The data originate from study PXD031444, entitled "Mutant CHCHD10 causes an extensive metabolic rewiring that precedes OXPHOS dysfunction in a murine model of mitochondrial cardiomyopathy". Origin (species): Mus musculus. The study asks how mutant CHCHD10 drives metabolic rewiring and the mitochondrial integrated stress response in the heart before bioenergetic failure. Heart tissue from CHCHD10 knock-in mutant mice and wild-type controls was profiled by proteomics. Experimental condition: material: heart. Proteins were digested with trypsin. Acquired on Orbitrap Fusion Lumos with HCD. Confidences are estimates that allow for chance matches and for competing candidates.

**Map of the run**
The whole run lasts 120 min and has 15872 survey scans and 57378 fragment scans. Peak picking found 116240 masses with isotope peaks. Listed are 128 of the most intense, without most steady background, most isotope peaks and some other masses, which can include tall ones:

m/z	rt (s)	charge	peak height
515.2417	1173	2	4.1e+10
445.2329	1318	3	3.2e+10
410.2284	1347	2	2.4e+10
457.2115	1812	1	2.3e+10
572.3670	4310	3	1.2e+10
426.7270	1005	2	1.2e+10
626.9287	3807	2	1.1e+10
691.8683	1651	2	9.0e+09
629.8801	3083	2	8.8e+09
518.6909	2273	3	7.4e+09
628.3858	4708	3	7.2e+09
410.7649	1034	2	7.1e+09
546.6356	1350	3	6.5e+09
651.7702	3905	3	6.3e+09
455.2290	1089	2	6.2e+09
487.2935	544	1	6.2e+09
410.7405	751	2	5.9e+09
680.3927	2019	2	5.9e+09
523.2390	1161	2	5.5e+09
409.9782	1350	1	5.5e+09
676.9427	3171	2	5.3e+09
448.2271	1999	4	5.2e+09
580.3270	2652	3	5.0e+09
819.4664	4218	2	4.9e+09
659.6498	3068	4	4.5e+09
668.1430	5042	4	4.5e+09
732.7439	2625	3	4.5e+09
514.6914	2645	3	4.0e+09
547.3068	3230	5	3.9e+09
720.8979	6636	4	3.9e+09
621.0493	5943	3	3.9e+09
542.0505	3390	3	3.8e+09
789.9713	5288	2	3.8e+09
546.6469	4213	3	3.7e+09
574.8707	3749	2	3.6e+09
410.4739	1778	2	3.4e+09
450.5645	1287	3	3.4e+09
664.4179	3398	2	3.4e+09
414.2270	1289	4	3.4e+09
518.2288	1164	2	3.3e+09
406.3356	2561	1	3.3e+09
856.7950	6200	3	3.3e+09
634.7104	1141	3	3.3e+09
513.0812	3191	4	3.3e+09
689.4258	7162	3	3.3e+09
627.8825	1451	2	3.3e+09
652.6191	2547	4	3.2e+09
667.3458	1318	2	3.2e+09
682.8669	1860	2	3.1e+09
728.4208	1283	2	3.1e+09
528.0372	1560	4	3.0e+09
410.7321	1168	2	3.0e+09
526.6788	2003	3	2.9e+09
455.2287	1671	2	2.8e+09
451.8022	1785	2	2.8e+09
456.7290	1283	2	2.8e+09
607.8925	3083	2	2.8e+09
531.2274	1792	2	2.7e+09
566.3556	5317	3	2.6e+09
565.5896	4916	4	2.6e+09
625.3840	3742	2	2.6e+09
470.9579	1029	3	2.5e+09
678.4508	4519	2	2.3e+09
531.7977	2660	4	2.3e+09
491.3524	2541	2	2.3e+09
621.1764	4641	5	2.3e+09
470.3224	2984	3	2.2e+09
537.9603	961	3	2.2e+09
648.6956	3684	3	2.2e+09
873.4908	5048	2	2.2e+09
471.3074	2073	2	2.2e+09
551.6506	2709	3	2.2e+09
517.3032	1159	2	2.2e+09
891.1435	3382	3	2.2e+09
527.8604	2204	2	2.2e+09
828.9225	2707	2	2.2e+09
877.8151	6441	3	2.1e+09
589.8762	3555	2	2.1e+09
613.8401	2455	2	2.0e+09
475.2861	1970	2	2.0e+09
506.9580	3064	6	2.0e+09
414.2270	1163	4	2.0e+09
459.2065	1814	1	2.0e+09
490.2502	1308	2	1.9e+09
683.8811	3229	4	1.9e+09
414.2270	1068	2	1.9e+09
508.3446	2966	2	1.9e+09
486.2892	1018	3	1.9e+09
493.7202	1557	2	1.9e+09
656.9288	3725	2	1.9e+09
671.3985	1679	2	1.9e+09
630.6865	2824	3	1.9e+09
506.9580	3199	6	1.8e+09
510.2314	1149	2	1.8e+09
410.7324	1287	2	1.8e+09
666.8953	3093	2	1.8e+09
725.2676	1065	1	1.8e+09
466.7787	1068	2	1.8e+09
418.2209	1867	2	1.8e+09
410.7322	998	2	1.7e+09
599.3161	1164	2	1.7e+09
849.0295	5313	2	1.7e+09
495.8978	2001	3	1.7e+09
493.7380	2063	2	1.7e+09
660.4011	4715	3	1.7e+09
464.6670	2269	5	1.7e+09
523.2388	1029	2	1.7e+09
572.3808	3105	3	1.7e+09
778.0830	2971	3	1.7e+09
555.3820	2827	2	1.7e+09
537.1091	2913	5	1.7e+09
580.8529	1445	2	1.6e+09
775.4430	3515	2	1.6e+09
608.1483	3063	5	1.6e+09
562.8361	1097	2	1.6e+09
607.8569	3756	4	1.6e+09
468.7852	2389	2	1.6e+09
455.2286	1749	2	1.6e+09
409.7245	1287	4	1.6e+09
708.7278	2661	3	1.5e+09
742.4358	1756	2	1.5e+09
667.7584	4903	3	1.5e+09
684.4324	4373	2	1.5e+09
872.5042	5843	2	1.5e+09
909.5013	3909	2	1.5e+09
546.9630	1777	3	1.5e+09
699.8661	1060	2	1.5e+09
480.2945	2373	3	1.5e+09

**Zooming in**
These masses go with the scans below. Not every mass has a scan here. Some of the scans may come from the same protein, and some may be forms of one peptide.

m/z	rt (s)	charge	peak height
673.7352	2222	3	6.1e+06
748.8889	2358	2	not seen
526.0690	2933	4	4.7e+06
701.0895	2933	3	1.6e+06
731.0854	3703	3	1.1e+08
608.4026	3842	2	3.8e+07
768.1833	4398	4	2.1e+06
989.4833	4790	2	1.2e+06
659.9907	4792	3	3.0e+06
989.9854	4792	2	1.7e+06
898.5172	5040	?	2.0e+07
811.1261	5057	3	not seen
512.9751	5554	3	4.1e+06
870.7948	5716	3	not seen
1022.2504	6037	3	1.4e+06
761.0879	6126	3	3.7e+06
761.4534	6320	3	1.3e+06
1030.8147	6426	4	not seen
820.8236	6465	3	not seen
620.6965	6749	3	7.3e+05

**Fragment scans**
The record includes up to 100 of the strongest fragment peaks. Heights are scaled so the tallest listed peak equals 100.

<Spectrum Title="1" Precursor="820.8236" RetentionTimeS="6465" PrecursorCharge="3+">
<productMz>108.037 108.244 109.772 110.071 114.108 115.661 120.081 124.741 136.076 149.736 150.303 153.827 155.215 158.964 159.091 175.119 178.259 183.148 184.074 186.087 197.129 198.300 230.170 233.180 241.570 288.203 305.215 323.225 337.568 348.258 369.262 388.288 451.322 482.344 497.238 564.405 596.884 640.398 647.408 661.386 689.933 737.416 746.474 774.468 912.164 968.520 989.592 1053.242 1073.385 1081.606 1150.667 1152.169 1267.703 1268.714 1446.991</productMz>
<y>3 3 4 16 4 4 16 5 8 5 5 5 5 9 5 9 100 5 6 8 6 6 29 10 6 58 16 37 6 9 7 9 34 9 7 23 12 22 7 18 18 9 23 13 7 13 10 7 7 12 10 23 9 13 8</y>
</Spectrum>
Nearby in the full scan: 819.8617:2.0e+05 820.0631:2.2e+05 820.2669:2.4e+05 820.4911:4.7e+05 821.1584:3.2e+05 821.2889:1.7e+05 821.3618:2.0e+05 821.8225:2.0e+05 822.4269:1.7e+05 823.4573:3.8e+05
Sequence: [+304.2071]-K[+304.2071]LLNDSVLFLAAYDLR via the M+1 peak (almost certain, 99%)
Protein: Tubulin-specific chaperone C (Tbcc, Q8VCN9)
Identified fragments: imm(F) at 120.08, imm(Y) at 136.08, y1 at 175.12, y2 at 288.20, intact tag at 305.22, b1 2+ at 369.26, b3 2+ at 482.34, b5 2+ at 596.88, b6 2+ at 640.40, b7 2+ at 689.93, b8 2+ at 746.47, y8 at 968.52, y9 at 1081.61, y11 at 1267.70, y11 13C at 1268.71

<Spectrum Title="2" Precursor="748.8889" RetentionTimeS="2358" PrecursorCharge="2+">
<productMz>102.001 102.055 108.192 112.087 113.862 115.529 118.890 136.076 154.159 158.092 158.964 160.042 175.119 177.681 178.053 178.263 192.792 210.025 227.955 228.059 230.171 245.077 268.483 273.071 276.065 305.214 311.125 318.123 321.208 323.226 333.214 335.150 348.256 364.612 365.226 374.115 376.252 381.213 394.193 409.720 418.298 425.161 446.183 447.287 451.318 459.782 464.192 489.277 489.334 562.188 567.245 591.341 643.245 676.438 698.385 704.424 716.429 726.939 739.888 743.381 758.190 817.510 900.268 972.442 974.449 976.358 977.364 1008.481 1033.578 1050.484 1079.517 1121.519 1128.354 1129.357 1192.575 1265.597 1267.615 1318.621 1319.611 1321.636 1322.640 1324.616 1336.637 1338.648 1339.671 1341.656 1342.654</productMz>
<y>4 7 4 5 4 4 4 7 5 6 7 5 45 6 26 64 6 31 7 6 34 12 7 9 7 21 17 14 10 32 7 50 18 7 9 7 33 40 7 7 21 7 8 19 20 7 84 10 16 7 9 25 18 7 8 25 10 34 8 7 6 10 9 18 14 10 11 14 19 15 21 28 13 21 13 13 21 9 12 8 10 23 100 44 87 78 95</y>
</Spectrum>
Sequence: [+304.2071]-AAGSLLTDEC[+57.0215]R (almost certain, 99%)
Protein: ADP-ribose glycohydrolase MACROD1 (Macrod1, Q922B1)
Identified fragments: imm(E) at 102.06, imm(R-NH3) at 112.09, y1-NH3 at 158.09, y1 at 175.12, intact tag at 305.21, y2-NH3 at 318.12, y2 at 335.15, a1 at 348.26, b1 at 376.25, y3-H2O at 446.18, b2 at 447.29, y3 at 464.19, y4-NH3 at 562.19, b4 at 591.34, b5 at 704.42, precursor-H2O 2+ at 739.89, b6 at 817.51, b8 at 1033.58, y9 at 1050.48, y10 at 1121.52, b10 at 1322.64

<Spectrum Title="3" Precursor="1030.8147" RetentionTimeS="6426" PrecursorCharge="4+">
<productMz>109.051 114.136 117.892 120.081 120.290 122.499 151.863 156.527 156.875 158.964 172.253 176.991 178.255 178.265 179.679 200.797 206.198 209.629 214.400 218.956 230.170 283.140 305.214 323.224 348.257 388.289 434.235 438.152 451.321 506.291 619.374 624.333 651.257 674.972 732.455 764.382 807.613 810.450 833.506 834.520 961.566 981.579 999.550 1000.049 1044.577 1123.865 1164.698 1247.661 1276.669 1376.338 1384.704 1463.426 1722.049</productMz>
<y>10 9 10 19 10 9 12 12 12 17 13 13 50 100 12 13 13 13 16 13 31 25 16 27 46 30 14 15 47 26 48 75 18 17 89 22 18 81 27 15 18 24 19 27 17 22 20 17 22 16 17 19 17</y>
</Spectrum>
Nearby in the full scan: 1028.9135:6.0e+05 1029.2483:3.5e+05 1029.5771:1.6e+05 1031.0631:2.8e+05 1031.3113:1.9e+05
Sequence: [+304.2071]-SNLLTQDNGILTFSNLSPGQYYFK[+304.2071]PMMK[+304.2071] (highly likely, 90%)
Protein: BOS complex subunit NOMO1 (Nomo1, Q6GQT9)
Identified fragments: imm(F) at 120.08, int. PGQ at 283.14, intact tag at 305.21, y1 at 451.32, b2 at 506.29, b3 at 619.37, b4 at 732.46, y4 at 810.45, b5 at 833.51, b6 at 961.57, y11 2+ at 999.55, y11 2+ 13C at 1000.05, b9 at 1247.66

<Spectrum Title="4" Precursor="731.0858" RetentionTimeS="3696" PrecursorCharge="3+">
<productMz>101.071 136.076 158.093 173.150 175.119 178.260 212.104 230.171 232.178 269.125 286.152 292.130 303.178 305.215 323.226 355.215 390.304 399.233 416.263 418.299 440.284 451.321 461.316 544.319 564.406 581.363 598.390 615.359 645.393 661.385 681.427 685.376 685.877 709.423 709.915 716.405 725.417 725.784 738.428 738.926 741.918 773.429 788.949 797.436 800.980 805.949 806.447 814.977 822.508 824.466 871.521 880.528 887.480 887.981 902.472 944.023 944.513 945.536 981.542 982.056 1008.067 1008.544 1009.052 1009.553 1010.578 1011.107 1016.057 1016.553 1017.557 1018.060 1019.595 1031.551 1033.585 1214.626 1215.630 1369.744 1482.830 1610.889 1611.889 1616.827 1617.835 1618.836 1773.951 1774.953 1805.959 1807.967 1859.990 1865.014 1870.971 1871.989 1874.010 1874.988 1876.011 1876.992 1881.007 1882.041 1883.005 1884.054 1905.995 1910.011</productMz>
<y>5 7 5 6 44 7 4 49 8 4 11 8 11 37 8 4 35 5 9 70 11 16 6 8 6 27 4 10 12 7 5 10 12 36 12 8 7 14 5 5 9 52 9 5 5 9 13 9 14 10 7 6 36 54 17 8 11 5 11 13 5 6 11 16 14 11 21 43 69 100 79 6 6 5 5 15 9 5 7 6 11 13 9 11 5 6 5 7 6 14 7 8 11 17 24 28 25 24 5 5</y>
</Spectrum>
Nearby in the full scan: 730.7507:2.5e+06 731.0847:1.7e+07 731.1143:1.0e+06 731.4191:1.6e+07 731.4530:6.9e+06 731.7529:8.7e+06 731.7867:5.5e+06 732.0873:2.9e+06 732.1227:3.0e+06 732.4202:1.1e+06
Sequence: unknown

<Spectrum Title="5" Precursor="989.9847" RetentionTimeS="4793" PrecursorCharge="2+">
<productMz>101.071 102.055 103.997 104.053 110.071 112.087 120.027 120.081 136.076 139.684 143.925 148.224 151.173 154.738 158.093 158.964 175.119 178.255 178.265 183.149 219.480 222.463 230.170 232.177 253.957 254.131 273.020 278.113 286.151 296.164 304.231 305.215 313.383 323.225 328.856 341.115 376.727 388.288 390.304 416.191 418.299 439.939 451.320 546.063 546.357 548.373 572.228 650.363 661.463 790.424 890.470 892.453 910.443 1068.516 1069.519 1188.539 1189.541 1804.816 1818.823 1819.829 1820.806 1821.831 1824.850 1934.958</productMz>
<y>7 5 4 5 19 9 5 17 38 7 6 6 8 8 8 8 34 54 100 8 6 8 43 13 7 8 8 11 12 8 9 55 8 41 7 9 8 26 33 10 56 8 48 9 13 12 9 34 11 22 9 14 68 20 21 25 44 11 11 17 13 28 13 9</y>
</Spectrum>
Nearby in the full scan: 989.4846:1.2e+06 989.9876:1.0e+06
Sequence: [+304.2071]-LQEDYDMESLFQR via the M+1 peak (almost certain, 99%)
Protein: Leukocyte elastase inhibitor (Serpinb9, O08797)
Identified fragments: imm(Q) at 101.07, imm(E) at 102.06, imm(M) at 104.05, imm(R-NH3) at 112.09, imm(F) at 120.08, imm(Y) at 136.08, y1-NH3 at 158.09, y1 at 175.12, y2-NH3 at 286.15, intact tag at 305.22, a1 at 390.30, b1 at 418.30, b2 at 546.36, y5 at 650.36, b4 at 790.42, y7 at 910.44, b6 at 1068.52, b6 13C at 1069.52, y9 at 1188.54, y9 13C at 1189.54

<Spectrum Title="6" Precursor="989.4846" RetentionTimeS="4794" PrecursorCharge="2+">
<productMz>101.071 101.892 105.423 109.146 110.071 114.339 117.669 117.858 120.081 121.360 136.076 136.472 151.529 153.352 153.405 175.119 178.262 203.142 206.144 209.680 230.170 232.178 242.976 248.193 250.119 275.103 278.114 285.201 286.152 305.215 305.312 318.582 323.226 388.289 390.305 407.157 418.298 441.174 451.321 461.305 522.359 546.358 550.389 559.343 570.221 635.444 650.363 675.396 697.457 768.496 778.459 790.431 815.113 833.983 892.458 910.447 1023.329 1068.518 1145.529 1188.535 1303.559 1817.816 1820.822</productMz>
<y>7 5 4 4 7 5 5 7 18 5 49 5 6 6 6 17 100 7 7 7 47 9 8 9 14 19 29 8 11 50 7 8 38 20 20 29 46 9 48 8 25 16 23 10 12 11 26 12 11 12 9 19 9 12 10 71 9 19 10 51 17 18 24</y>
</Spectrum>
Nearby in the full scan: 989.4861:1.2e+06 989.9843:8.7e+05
Sequence: [+304.2071]-LQEDYDMESLFQR (almost certain, 99%)
Protein: Leukocyte elastase inhibitor (Serpinb9, O08797)
Identified fragments: imm(Q) at 101.07, imm(F) at 120.08, imm(Y) at 136.08, y1 at 175.12, y2-NH3 at 286.15, intact tag at 305.22, a1 at 390.31, b1 at 418.30, b2 at 546.36, y5 at 650.36, b3 at 675.40, b4 at 790.43, y7 at 910.45, b6 at 1068.52, y9 at 1188.54, y10 at 1303.56

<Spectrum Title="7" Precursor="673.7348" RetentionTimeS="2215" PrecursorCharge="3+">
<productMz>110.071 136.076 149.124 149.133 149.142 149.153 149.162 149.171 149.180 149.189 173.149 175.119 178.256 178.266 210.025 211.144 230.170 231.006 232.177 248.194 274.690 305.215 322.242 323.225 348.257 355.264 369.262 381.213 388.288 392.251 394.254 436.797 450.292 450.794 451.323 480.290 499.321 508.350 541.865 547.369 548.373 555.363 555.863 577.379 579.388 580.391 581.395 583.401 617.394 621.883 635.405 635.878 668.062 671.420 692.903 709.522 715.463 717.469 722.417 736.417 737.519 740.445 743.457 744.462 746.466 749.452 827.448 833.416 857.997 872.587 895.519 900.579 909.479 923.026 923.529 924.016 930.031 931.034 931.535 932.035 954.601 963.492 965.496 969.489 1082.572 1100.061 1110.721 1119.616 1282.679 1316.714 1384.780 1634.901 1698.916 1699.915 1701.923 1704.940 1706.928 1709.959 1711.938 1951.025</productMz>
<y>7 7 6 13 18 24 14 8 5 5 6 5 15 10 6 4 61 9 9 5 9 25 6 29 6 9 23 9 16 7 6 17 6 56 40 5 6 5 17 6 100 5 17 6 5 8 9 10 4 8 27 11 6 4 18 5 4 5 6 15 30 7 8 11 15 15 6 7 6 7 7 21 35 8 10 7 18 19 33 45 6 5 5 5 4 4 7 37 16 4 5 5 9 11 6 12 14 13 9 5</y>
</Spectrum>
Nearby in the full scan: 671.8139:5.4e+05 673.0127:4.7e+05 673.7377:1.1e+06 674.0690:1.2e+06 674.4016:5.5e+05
Sequence: [+304.2071]-K[+304.2071]YPIC[+57.0215]NSPK[+304.2071] (almost certain, 99%)
Protein: Receptor-type tyrosine-protein phosphatase zeta (Ptprz1, B9EKR1)
Identified fragments: imm(Y) at 136.08, y2 2+ at 274.69, intact tag at 305.22, b1 2+ at 369.26, b2 2+ at 450.79, y1 at 451.32, b3 2+ at 499.32, y2 at 548.37, b4 2+ at 555.86, y3-H2O at 617.39, y3 at 635.41, b5 2+ at 635.88, precursor-NH3 3+ at 668.06, b6 2+ at 692.90, a1 at 709.52, b7 2+ at 736.42, b1 at 737.52, y4 at 749.45, a2 at 872.59, b2 at 900.58, y5 at 909.48, b4 at 1110.72, y7 at 1119.62, y8 at 1282.68, b6 at 1384.78

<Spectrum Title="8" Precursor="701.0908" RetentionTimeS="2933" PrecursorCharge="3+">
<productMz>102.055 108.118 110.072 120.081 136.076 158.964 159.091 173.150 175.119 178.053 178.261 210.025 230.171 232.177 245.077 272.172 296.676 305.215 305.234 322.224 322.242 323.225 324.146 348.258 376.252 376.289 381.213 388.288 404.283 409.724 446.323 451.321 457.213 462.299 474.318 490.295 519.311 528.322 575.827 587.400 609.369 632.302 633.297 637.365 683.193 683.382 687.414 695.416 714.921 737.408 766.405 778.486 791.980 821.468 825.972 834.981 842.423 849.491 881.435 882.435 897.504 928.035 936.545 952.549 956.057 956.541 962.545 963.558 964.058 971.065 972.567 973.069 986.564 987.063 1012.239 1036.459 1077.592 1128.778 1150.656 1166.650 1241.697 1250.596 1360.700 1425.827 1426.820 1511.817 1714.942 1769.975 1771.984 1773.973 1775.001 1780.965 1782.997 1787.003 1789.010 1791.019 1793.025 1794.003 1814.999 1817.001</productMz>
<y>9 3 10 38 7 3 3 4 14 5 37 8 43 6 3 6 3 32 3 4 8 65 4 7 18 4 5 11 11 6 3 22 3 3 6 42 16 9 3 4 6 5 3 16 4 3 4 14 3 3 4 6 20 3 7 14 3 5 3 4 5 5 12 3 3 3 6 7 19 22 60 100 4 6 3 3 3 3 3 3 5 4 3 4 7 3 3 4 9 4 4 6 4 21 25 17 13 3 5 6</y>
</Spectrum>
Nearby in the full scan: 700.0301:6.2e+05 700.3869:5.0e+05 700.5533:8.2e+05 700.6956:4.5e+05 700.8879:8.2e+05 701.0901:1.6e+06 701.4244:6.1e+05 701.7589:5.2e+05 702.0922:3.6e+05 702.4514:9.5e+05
Sequence: [+304.2071]-VDK[+304.2071]WWGNRK[+304.2071] (highly likely, 90%)
Protein: Large ribosomal subunit protein uL6 (Rpl9, P51410)
Identified fragments: imm(W) at 159.09, intact tag at 305.22, a1 at 376.29, b1 at 404.28, y1 at 451.32, b2 at 519.31, y7 3+ at 528.32, y6 2+ at 575.83, precursor-NH3 3+ at 695.42, y4 at 778.49, y7 2+ at 791.98, b8 2+ at 825.97, y8 2+ at 849.49, y6 at 1150.66

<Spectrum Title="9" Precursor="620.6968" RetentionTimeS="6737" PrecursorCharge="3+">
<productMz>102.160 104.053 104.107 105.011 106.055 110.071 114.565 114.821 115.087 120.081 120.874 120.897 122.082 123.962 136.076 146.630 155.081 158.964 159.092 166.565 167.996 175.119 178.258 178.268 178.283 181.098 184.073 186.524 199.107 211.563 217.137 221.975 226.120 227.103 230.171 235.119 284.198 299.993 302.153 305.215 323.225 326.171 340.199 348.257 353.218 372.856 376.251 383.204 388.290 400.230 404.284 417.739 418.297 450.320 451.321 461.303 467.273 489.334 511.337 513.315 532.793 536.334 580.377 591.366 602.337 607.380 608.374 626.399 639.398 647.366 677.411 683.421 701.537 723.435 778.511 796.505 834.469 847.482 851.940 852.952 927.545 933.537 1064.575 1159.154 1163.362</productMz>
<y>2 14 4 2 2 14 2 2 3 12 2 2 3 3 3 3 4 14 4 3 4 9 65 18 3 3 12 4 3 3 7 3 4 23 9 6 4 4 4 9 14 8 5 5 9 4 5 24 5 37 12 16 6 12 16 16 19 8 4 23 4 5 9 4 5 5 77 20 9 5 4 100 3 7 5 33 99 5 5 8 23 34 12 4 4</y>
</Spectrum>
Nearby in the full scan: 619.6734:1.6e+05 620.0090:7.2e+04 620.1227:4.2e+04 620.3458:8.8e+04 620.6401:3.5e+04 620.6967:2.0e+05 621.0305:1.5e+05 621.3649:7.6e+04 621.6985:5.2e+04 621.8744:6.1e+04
Sequence: [+304.2071]-VGFPEVMLGILPGAR (almost certain, 99%)
Protein: Peroxisomal bifunctional enzyme (Ehhadh, Q9DBM2)
Identified fragments: imm(M) at 104.05, imm(F) at 120.08, int. PG at 155.08, y1 at 175.12, int. PE-CO at 199.11, int. PGA at 226.12, int. PE at 227.10, int. LGI at 284.20, int. MLG at 302.15, intact tag at 305.22, int. PEV at 326.17, y4-NH3 at 383.20, y4 at 400.23, b1 at 404.28, b2 at 461.30, y5 at 513.32, a3 at 580.38, b3 at 608.37, y6 at 626.40, y7 at 683.42, y8 at 796.51, b5 at 834.47, y9 at 927.55, b6 at 933.54, b7 at 1064.58

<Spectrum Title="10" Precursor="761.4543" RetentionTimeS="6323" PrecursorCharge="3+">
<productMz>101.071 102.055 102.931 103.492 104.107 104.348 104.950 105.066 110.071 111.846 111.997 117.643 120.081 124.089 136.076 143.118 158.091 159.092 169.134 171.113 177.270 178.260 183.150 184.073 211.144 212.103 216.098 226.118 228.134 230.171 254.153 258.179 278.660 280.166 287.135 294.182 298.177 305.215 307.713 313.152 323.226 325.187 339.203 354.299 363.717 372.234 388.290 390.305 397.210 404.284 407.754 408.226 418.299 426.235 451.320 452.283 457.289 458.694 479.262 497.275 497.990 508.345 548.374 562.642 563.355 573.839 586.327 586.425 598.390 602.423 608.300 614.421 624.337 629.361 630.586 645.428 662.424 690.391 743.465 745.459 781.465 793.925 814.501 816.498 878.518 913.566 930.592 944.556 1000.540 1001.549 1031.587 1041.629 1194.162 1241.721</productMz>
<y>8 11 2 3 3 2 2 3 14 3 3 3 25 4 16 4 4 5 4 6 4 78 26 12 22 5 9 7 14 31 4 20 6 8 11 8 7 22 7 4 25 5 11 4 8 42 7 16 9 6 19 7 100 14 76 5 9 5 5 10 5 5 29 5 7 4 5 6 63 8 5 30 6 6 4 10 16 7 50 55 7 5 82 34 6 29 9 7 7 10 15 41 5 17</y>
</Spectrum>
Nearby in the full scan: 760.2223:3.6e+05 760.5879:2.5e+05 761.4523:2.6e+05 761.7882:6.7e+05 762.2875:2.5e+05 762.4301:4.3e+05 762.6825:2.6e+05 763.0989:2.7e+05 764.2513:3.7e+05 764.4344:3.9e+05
Sequence: [+304.2071]-LPVEAVQPLSQAFFK[+304.2071] (almost certain, 99%)
Protein: ABC-type organic anion transporter ABCA8B (Abca8b, Q8K440)
Identified fragments: imm(Q) at 101.07, imm(E) at 102.06, imm(F) at 120.08, int. AV-CO at 143.12, int. AV at 171.11, int. PL-CO at 183.15, int. PL at 211.14, int. SQ at 216.10, int. QP at 226.12, int. VQ at 228.13, int. PLS-H2O at 280.17, int. SQA at 287.14, int. PLS at 298.18, intact tag at 305.22, int. VQP at 325.19, int. QPL at 339.20, a1 at 390.31, int. PVEA at 397.21, b1 at 418.30, int. QPLS at 426.24, y1 at 451.32, int. PLSQA at 497.28, a3 at 586.43, y2 at 598.39, b3 at 614.42, int. PVEAVQ at 624.34, b4 at 743.47, y3 at 745.46, b5 at 814.50, y4 at 816.50, b6 at 913.57, y5 at 944.56, y6 at 1031.59, b7 at 1041.63, y8 at 1241.72

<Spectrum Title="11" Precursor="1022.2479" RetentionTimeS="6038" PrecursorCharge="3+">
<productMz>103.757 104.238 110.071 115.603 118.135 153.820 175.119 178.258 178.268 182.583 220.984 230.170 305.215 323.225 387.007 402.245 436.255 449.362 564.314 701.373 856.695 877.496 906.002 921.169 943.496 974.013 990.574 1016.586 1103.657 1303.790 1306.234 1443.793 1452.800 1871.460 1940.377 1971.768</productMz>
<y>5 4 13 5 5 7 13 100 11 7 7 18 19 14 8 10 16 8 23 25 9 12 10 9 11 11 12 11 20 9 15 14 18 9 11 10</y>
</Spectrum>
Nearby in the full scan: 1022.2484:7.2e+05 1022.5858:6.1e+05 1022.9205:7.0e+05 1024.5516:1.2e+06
Sequence: [+304.2071]-MQHLEQTLNK[+304.2071]ELISQFLLNR via the M+1 peak (more likely than not, 75%) / [+304.2071]-MQHLEQTLN[+0.9840]K[+304.2071]ELISQFLLNR (less likely, 10%)
Either deamidation, or the instrument picked a heavier isotope.
Protein: Alpha-1-antitrypsin 1-4 (Serpina1d, Q00897)
Identified fragments (best match): imm(H) at 110.07, y1 at 175.12, intact tag at 305.22, y3 at 402.25, b1 at 436.26, b2 at 564.31, b3 at 701.37, y7 at 877.50, b5 at 943.50, y8 at 990.57, y9 at 1103.66, y19-NH3 2+ at 1306.23

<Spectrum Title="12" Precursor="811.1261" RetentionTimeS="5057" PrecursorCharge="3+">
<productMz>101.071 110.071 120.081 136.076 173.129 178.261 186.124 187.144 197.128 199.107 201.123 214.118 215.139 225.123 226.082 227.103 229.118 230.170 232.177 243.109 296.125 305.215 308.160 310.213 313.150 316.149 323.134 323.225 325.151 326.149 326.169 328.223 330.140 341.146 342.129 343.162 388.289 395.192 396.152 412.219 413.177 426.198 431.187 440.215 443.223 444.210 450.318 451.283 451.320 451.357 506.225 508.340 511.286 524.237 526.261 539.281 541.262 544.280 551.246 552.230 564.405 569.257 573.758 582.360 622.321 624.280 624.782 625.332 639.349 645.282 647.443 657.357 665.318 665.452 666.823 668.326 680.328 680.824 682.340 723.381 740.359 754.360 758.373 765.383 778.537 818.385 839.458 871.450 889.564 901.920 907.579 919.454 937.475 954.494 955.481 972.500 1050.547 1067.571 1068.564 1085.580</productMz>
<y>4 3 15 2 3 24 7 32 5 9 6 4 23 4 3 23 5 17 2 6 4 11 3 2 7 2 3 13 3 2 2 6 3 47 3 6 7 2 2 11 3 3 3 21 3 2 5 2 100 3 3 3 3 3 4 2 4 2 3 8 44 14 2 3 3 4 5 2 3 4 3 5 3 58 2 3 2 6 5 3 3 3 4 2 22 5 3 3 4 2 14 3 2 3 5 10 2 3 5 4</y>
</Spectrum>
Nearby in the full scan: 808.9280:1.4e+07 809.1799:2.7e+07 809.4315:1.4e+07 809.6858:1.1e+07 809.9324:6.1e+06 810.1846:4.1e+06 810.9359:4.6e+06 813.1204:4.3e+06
Sequence: TILSNQTVDIPENVEITLK[+304.2071] (almost certain, 99%)
Protein: Large ribosomal subunit protein uL6 (Rpl9, P51410)
Identified fragments: imm(Q) at 101.07, int. LS-CO at 173.13, int. NV-CO at 186.12, a2 at 187.14, b2-H2O at 197.13, int. PE-CO at 199.11, int. LS at 201.12, int. NV at 214.12, b2 at 215.14, int. PE at 227.10, int. DI at 229.12, int. NQ at 243.11, intact tag at 305.22, b3-H2O at 310.21, int. TVD at 316.15, int. PEN-H2O at 323.13, int. ENV-H2O at 325.15, int. DIP at 326.17, b3 at 328.22, int. SNQ at 330.14, int. PEN at 341.15, int. ENV at 343.16, int. SNQT at 431.19, int. PENV at 440.22, int. LSNQ at 443.22, int. QTVD at 444.21, y1 at 451.32, b5-H2O at 511.29, y2 at 564.41, int. PENVE at 569.26, b6-H2O at 639.35, y3-H2O at 647.44, b6 at 657.36, y3 at 665.45, int. PENVEI at 682.34, y4 at 778.54, b8-H2O at 839.46, y5-H2O at 889.56, y5 at 907.58, b9-H2O at 954.49, b9-NH3 at 955.48, b9 at 972.50, b10-H2O at 1067.57, b10-NH3 at 1068.56, b10 at 1085.58

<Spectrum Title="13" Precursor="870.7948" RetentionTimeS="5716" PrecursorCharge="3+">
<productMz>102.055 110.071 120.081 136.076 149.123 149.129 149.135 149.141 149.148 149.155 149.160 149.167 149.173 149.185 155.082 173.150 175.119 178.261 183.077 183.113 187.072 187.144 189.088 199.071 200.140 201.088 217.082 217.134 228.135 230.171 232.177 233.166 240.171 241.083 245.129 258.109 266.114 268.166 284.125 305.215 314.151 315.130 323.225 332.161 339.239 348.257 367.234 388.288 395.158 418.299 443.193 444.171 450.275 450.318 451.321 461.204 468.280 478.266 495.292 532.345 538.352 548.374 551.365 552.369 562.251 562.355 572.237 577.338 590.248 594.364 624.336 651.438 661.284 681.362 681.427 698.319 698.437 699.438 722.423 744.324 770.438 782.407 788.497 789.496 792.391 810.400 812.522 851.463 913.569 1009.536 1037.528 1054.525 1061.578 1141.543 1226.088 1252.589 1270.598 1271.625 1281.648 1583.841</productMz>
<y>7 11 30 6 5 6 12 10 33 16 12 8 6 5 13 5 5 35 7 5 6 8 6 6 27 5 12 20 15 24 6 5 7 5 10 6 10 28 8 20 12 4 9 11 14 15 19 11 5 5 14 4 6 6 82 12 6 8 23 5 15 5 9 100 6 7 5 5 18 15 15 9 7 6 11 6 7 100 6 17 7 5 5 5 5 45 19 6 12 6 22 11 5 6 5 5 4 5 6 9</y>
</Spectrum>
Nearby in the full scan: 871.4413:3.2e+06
Sequence: NLPGLVQEGEPFSEEATLFTK[+304.2071] (almost certain, 99%)
Protein: Staphylococcal nuclease domain-containing protein 1 (Snd1, Q78PY7)
Identified fragments: imm(E) at 102.06, imm(F) at 120.08, a2 at 200.14, b2 at 228.14, int. GEP-H2O at 266.11, int. LPG at 268.17, int. GEP at 284.13, intact tag at 305.22, int. PFS-H2O at 314.15, int. QEG at 315.13, int. PFS at 332.16, int. PGLV at 367.23, int. QEGE at 444.17, y1 at 451.32, int. EPFS at 461.20, b5-NH3 at 478.27, b5 at 495.29, y2 at 552.37, b6-NH3 at 577.34, int. PFSEE at 590.25, b6 at 594.36, int. PGLVQE at 624.34, int. PFSEEA at 661.28, y3-H2O at 681.43, y3 at 699.44, b7 at 722.42, y4 at 812.52, b8 at 851.46, y5 at 913.57, a10 at 1009.54, b10 at 1037.53, b12 at 1281.65

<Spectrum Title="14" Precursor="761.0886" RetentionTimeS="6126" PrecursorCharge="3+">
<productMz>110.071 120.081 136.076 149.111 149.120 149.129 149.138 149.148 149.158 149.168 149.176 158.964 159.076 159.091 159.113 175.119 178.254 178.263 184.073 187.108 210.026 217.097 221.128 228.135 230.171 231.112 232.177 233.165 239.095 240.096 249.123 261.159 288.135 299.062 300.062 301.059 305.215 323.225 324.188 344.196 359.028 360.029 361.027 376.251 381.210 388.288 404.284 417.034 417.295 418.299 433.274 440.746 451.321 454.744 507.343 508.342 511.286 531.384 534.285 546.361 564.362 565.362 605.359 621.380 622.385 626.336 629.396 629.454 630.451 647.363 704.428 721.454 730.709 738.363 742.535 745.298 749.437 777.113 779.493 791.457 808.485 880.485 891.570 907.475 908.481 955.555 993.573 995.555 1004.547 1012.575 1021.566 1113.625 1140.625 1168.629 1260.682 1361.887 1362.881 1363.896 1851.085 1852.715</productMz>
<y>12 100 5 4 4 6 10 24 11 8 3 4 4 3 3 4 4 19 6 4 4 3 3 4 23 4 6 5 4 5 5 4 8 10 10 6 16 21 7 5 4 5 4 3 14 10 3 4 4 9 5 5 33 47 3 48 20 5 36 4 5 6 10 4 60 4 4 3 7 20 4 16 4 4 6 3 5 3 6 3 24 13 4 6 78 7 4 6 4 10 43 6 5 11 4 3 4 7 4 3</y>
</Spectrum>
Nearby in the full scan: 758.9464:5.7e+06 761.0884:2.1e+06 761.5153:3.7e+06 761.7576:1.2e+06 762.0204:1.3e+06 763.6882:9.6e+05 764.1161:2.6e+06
Sequence: [+304.2071]-GGDINFLFTGFSVNGK[+304.2071] (almost certain, 99%)
Protein: BOS complex subunit NOMO1 (Nomo1, Q6GQT9)
Identified fragments: imm(F) at 120.08, int. TG at 159.08, int. SV-CO at 159.11, int. SV at 187.11, int. FT-CO at 221.13, int. IN at 228.14, int. FT-H2O at 231.11, int. FL-CO at 233.17, int. FT at 249.12, int. FL at 261.16, intact tag at 305.22, y1 at 451.32, y2 at 508.34, b3 at 534.29, y3-NH3 at 605.36, y3 at 622.39, b4 at 647.36, y4-NH3 at 704.43, y4 at 721.45, y5-NH3 at 791.46, y5 at 808.49, a6 at 880.49, b6 at 908.48, y6 at 955.56, a7 at 993.57, y7-NH3 at 995.56, b7-NH3 at 1004.55, y7 at 1012.58, b7 at 1021.57, y8 at 1113.63, b8 at 1168.63, y9 at 1260.68

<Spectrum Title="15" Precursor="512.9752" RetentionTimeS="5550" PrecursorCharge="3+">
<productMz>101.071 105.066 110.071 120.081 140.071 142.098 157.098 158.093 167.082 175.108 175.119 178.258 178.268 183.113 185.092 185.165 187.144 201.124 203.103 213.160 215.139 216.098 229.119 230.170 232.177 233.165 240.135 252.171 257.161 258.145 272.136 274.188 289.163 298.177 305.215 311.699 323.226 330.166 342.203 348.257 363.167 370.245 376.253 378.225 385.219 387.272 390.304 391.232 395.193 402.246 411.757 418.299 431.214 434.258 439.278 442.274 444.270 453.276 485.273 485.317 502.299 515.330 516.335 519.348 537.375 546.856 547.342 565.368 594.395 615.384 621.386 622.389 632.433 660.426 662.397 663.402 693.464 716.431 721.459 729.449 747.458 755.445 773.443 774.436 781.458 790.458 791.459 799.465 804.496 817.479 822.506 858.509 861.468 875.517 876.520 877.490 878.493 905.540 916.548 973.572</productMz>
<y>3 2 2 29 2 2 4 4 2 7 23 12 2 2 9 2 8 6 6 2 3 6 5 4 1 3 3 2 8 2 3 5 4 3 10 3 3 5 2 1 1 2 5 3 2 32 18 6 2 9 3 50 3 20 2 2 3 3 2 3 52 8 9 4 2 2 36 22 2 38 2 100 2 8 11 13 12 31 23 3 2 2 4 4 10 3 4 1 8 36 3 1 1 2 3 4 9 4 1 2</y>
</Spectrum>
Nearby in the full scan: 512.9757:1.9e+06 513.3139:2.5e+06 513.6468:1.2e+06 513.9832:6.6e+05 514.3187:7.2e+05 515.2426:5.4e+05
Sequence: [+304.2071]-ELISQFLLNR (almost certain, 99%)
Protein: Alpha-1-antitrypsin 1-4 (Serpina1d, Q00897)
Identified fragments: imm(Q) at 101.07, imm(F) at 120.08, y1-NH3 at 158.09, y1 at 175.12, y2-NH3 at 272.14, y2 at 289.16, intact tag at 305.22, int. SQF at 363.17, y3-NH3 at 385.22, y3 at 402.25, b1 at 434.26, y4 at 515.33, a2 at 519.35, b2 at 547.34, a3 at 632.43, b3 at 660.43, y5 at 662.40, b4-H2O at 729.45, b4 at 747.46, y6 at 790.46, b5 at 875.52, y7 at 877.49
Likely co-fragmented peptide: [+304.2071]-IFGVTTLDIVR (3+, m/z 513.31): y2 at 274.19, y3 at 387.27, y4 at 502.30, b2 at 565.37, y5 at 615.38, b3 at 622.39, y6 at 716.43, b4 at 721.46, y7 at 817.48, b5 at 822.51, y8 at 916.55, y9 at 973.57

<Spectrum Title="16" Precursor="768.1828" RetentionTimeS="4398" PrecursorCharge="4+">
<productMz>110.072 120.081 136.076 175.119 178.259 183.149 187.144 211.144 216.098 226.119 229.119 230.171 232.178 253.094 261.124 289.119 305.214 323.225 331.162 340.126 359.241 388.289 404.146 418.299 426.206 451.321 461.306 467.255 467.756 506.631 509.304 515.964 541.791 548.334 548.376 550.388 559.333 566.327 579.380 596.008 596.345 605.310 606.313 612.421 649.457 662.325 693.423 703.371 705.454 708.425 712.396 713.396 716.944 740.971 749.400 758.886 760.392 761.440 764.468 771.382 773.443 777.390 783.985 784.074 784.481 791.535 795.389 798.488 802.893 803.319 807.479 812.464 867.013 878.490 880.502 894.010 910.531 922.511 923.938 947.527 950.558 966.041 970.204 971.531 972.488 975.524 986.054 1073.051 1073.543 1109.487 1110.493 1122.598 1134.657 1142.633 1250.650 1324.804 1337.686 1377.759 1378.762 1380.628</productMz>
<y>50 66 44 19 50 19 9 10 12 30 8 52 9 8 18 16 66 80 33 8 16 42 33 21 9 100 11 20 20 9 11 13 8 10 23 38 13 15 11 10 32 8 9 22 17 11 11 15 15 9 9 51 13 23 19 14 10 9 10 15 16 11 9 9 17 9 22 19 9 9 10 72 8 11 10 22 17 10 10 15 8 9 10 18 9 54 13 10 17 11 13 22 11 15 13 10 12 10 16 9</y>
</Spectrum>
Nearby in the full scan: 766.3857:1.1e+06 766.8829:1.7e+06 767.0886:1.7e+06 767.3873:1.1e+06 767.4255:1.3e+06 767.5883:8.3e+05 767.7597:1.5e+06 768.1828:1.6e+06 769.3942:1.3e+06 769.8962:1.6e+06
Sequence: [+304.2071]-GFGFVYFQSHDAADK[+304.2071]AAVVK[+304.2071] (almost certain, 99%)
Protein: Heterogeneous nuclear ribonucleoprotein A0 (Hnrnpa0, Q9CX86)
Identified fragments: imm(H) at 110.07, imm(F) at 120.08, imm(Y) at 136.08, intact tag at 305.21, int. SHD at 340.13, y1 at 451.32, b2 at 509.30, y2 at 550.39, b3 at 566.33, y6 2+ at 612.42, y3 at 649.46, y8 2+ at 705.45, b4 at 713.40, y9 2+ at 740.97, b15 3+ at 760.39, b16 3+ at 784.07, y5 at 791.54, b11 2+ at 795.39, y10 2+ at 798.49, b5 at 812.46, y11 2+ at 867.01, y12 2+ at 910.53, b14 2+ at 923.94, a6 at 947.53, y13-NH3 2+ at 966.04, b6 at 975.52, b7 at 1122.60, b8 at 1250.65, b9 at 1337.69

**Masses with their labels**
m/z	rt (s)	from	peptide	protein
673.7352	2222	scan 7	[+304.2071]-K[+304.2071]YPIC[+57.0215]NSPK[+304.2071]	Ptprz1
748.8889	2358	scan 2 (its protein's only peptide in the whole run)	[+304.2071]-AAGSLLTDEC[+57.0215]R	Macrod1 (rests on one peptide)
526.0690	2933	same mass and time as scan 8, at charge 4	[+304.2071]-VDK[+304.2071]WWGNRK[+304.2071]	Rpl9
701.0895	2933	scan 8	[+304.2071]-VDK[+304.2071]WWGNRK[+304.2071]	Rpl9
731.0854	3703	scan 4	not assigned	-
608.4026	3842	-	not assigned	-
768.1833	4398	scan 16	[+304.2071]-GFGFVYFQSHDAADK[+304.2071]AAVVK[+304.2071]	Hnrnpa0
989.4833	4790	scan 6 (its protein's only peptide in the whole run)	[+304.2071]-LQEDYDMESLFQR	Serpinb9 (rests on one peptide)
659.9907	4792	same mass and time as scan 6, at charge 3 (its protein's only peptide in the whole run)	[+304.2071]-LQEDYDMESLFQR	Serpinb9 (rests on one peptide)
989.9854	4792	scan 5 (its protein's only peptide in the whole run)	[+304.2071]-LQEDYDMESLFQR via the M+1 peak	Serpinb9 (rests on one peptide)
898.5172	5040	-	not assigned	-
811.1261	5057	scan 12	TILSNQTVDIPENVEITLK[+304.2071]	Rpl9
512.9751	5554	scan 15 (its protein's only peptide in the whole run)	[+304.2071]-ELISQFLLNR	Serpina1d (rests on one peptide)
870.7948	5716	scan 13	NLPGLVQEGEPFSEEATLFTK[+304.2071]	Snd1
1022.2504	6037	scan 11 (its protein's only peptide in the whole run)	[+304.2071]-MQHLEQTLNK[+304.2071]ELISQFLLNR via the M+1 peak (uncertain)	Serpina1d (rests on one peptide)
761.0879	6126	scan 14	[+304.2071]-GGDINFLFTGFSVNGK[+304.2071]	Nomo1
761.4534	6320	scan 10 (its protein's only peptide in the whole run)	[+304.2071]-LPVEAVQPLSQAFFK[+304.2071]	Abca8b (rests on one peptide)
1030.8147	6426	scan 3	[+304.2071]-SNLLTQDNGILTFSNLSPGQYYFK[+304.2071]PMMK[+304.2071]	Nomo1
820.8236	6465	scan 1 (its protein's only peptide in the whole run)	[+304.2071]-K[+304.2071]LLNDSVLFLAAYDLR via the M+1 peak	Tbcc (rests on one peptide)
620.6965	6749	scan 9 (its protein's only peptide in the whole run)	[+304.2071]-VGFPEVMLGILPGAR	Ehhadh (rests on one peptide)

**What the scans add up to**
- Scans 3 and 14: 2 peptides of BOS complex subunit NOMO1 (Nomo1, Q6GQT9). These scans cover residues 111-126 and 896-923 of its 1214 residues.
- Scans 8 and 12: 2 peptides of Large ribosomal subunit protein uL6 (Rpl9, P51410). These scans cover residues 3-21 and 57-65 of its 192 residues.
- Scans 11 and 15: 2 peptides of Alpha-1-antitrypsin 1-4 (Serpina1d, Q00897). These scans cover residues 278-297 of its 413 residues.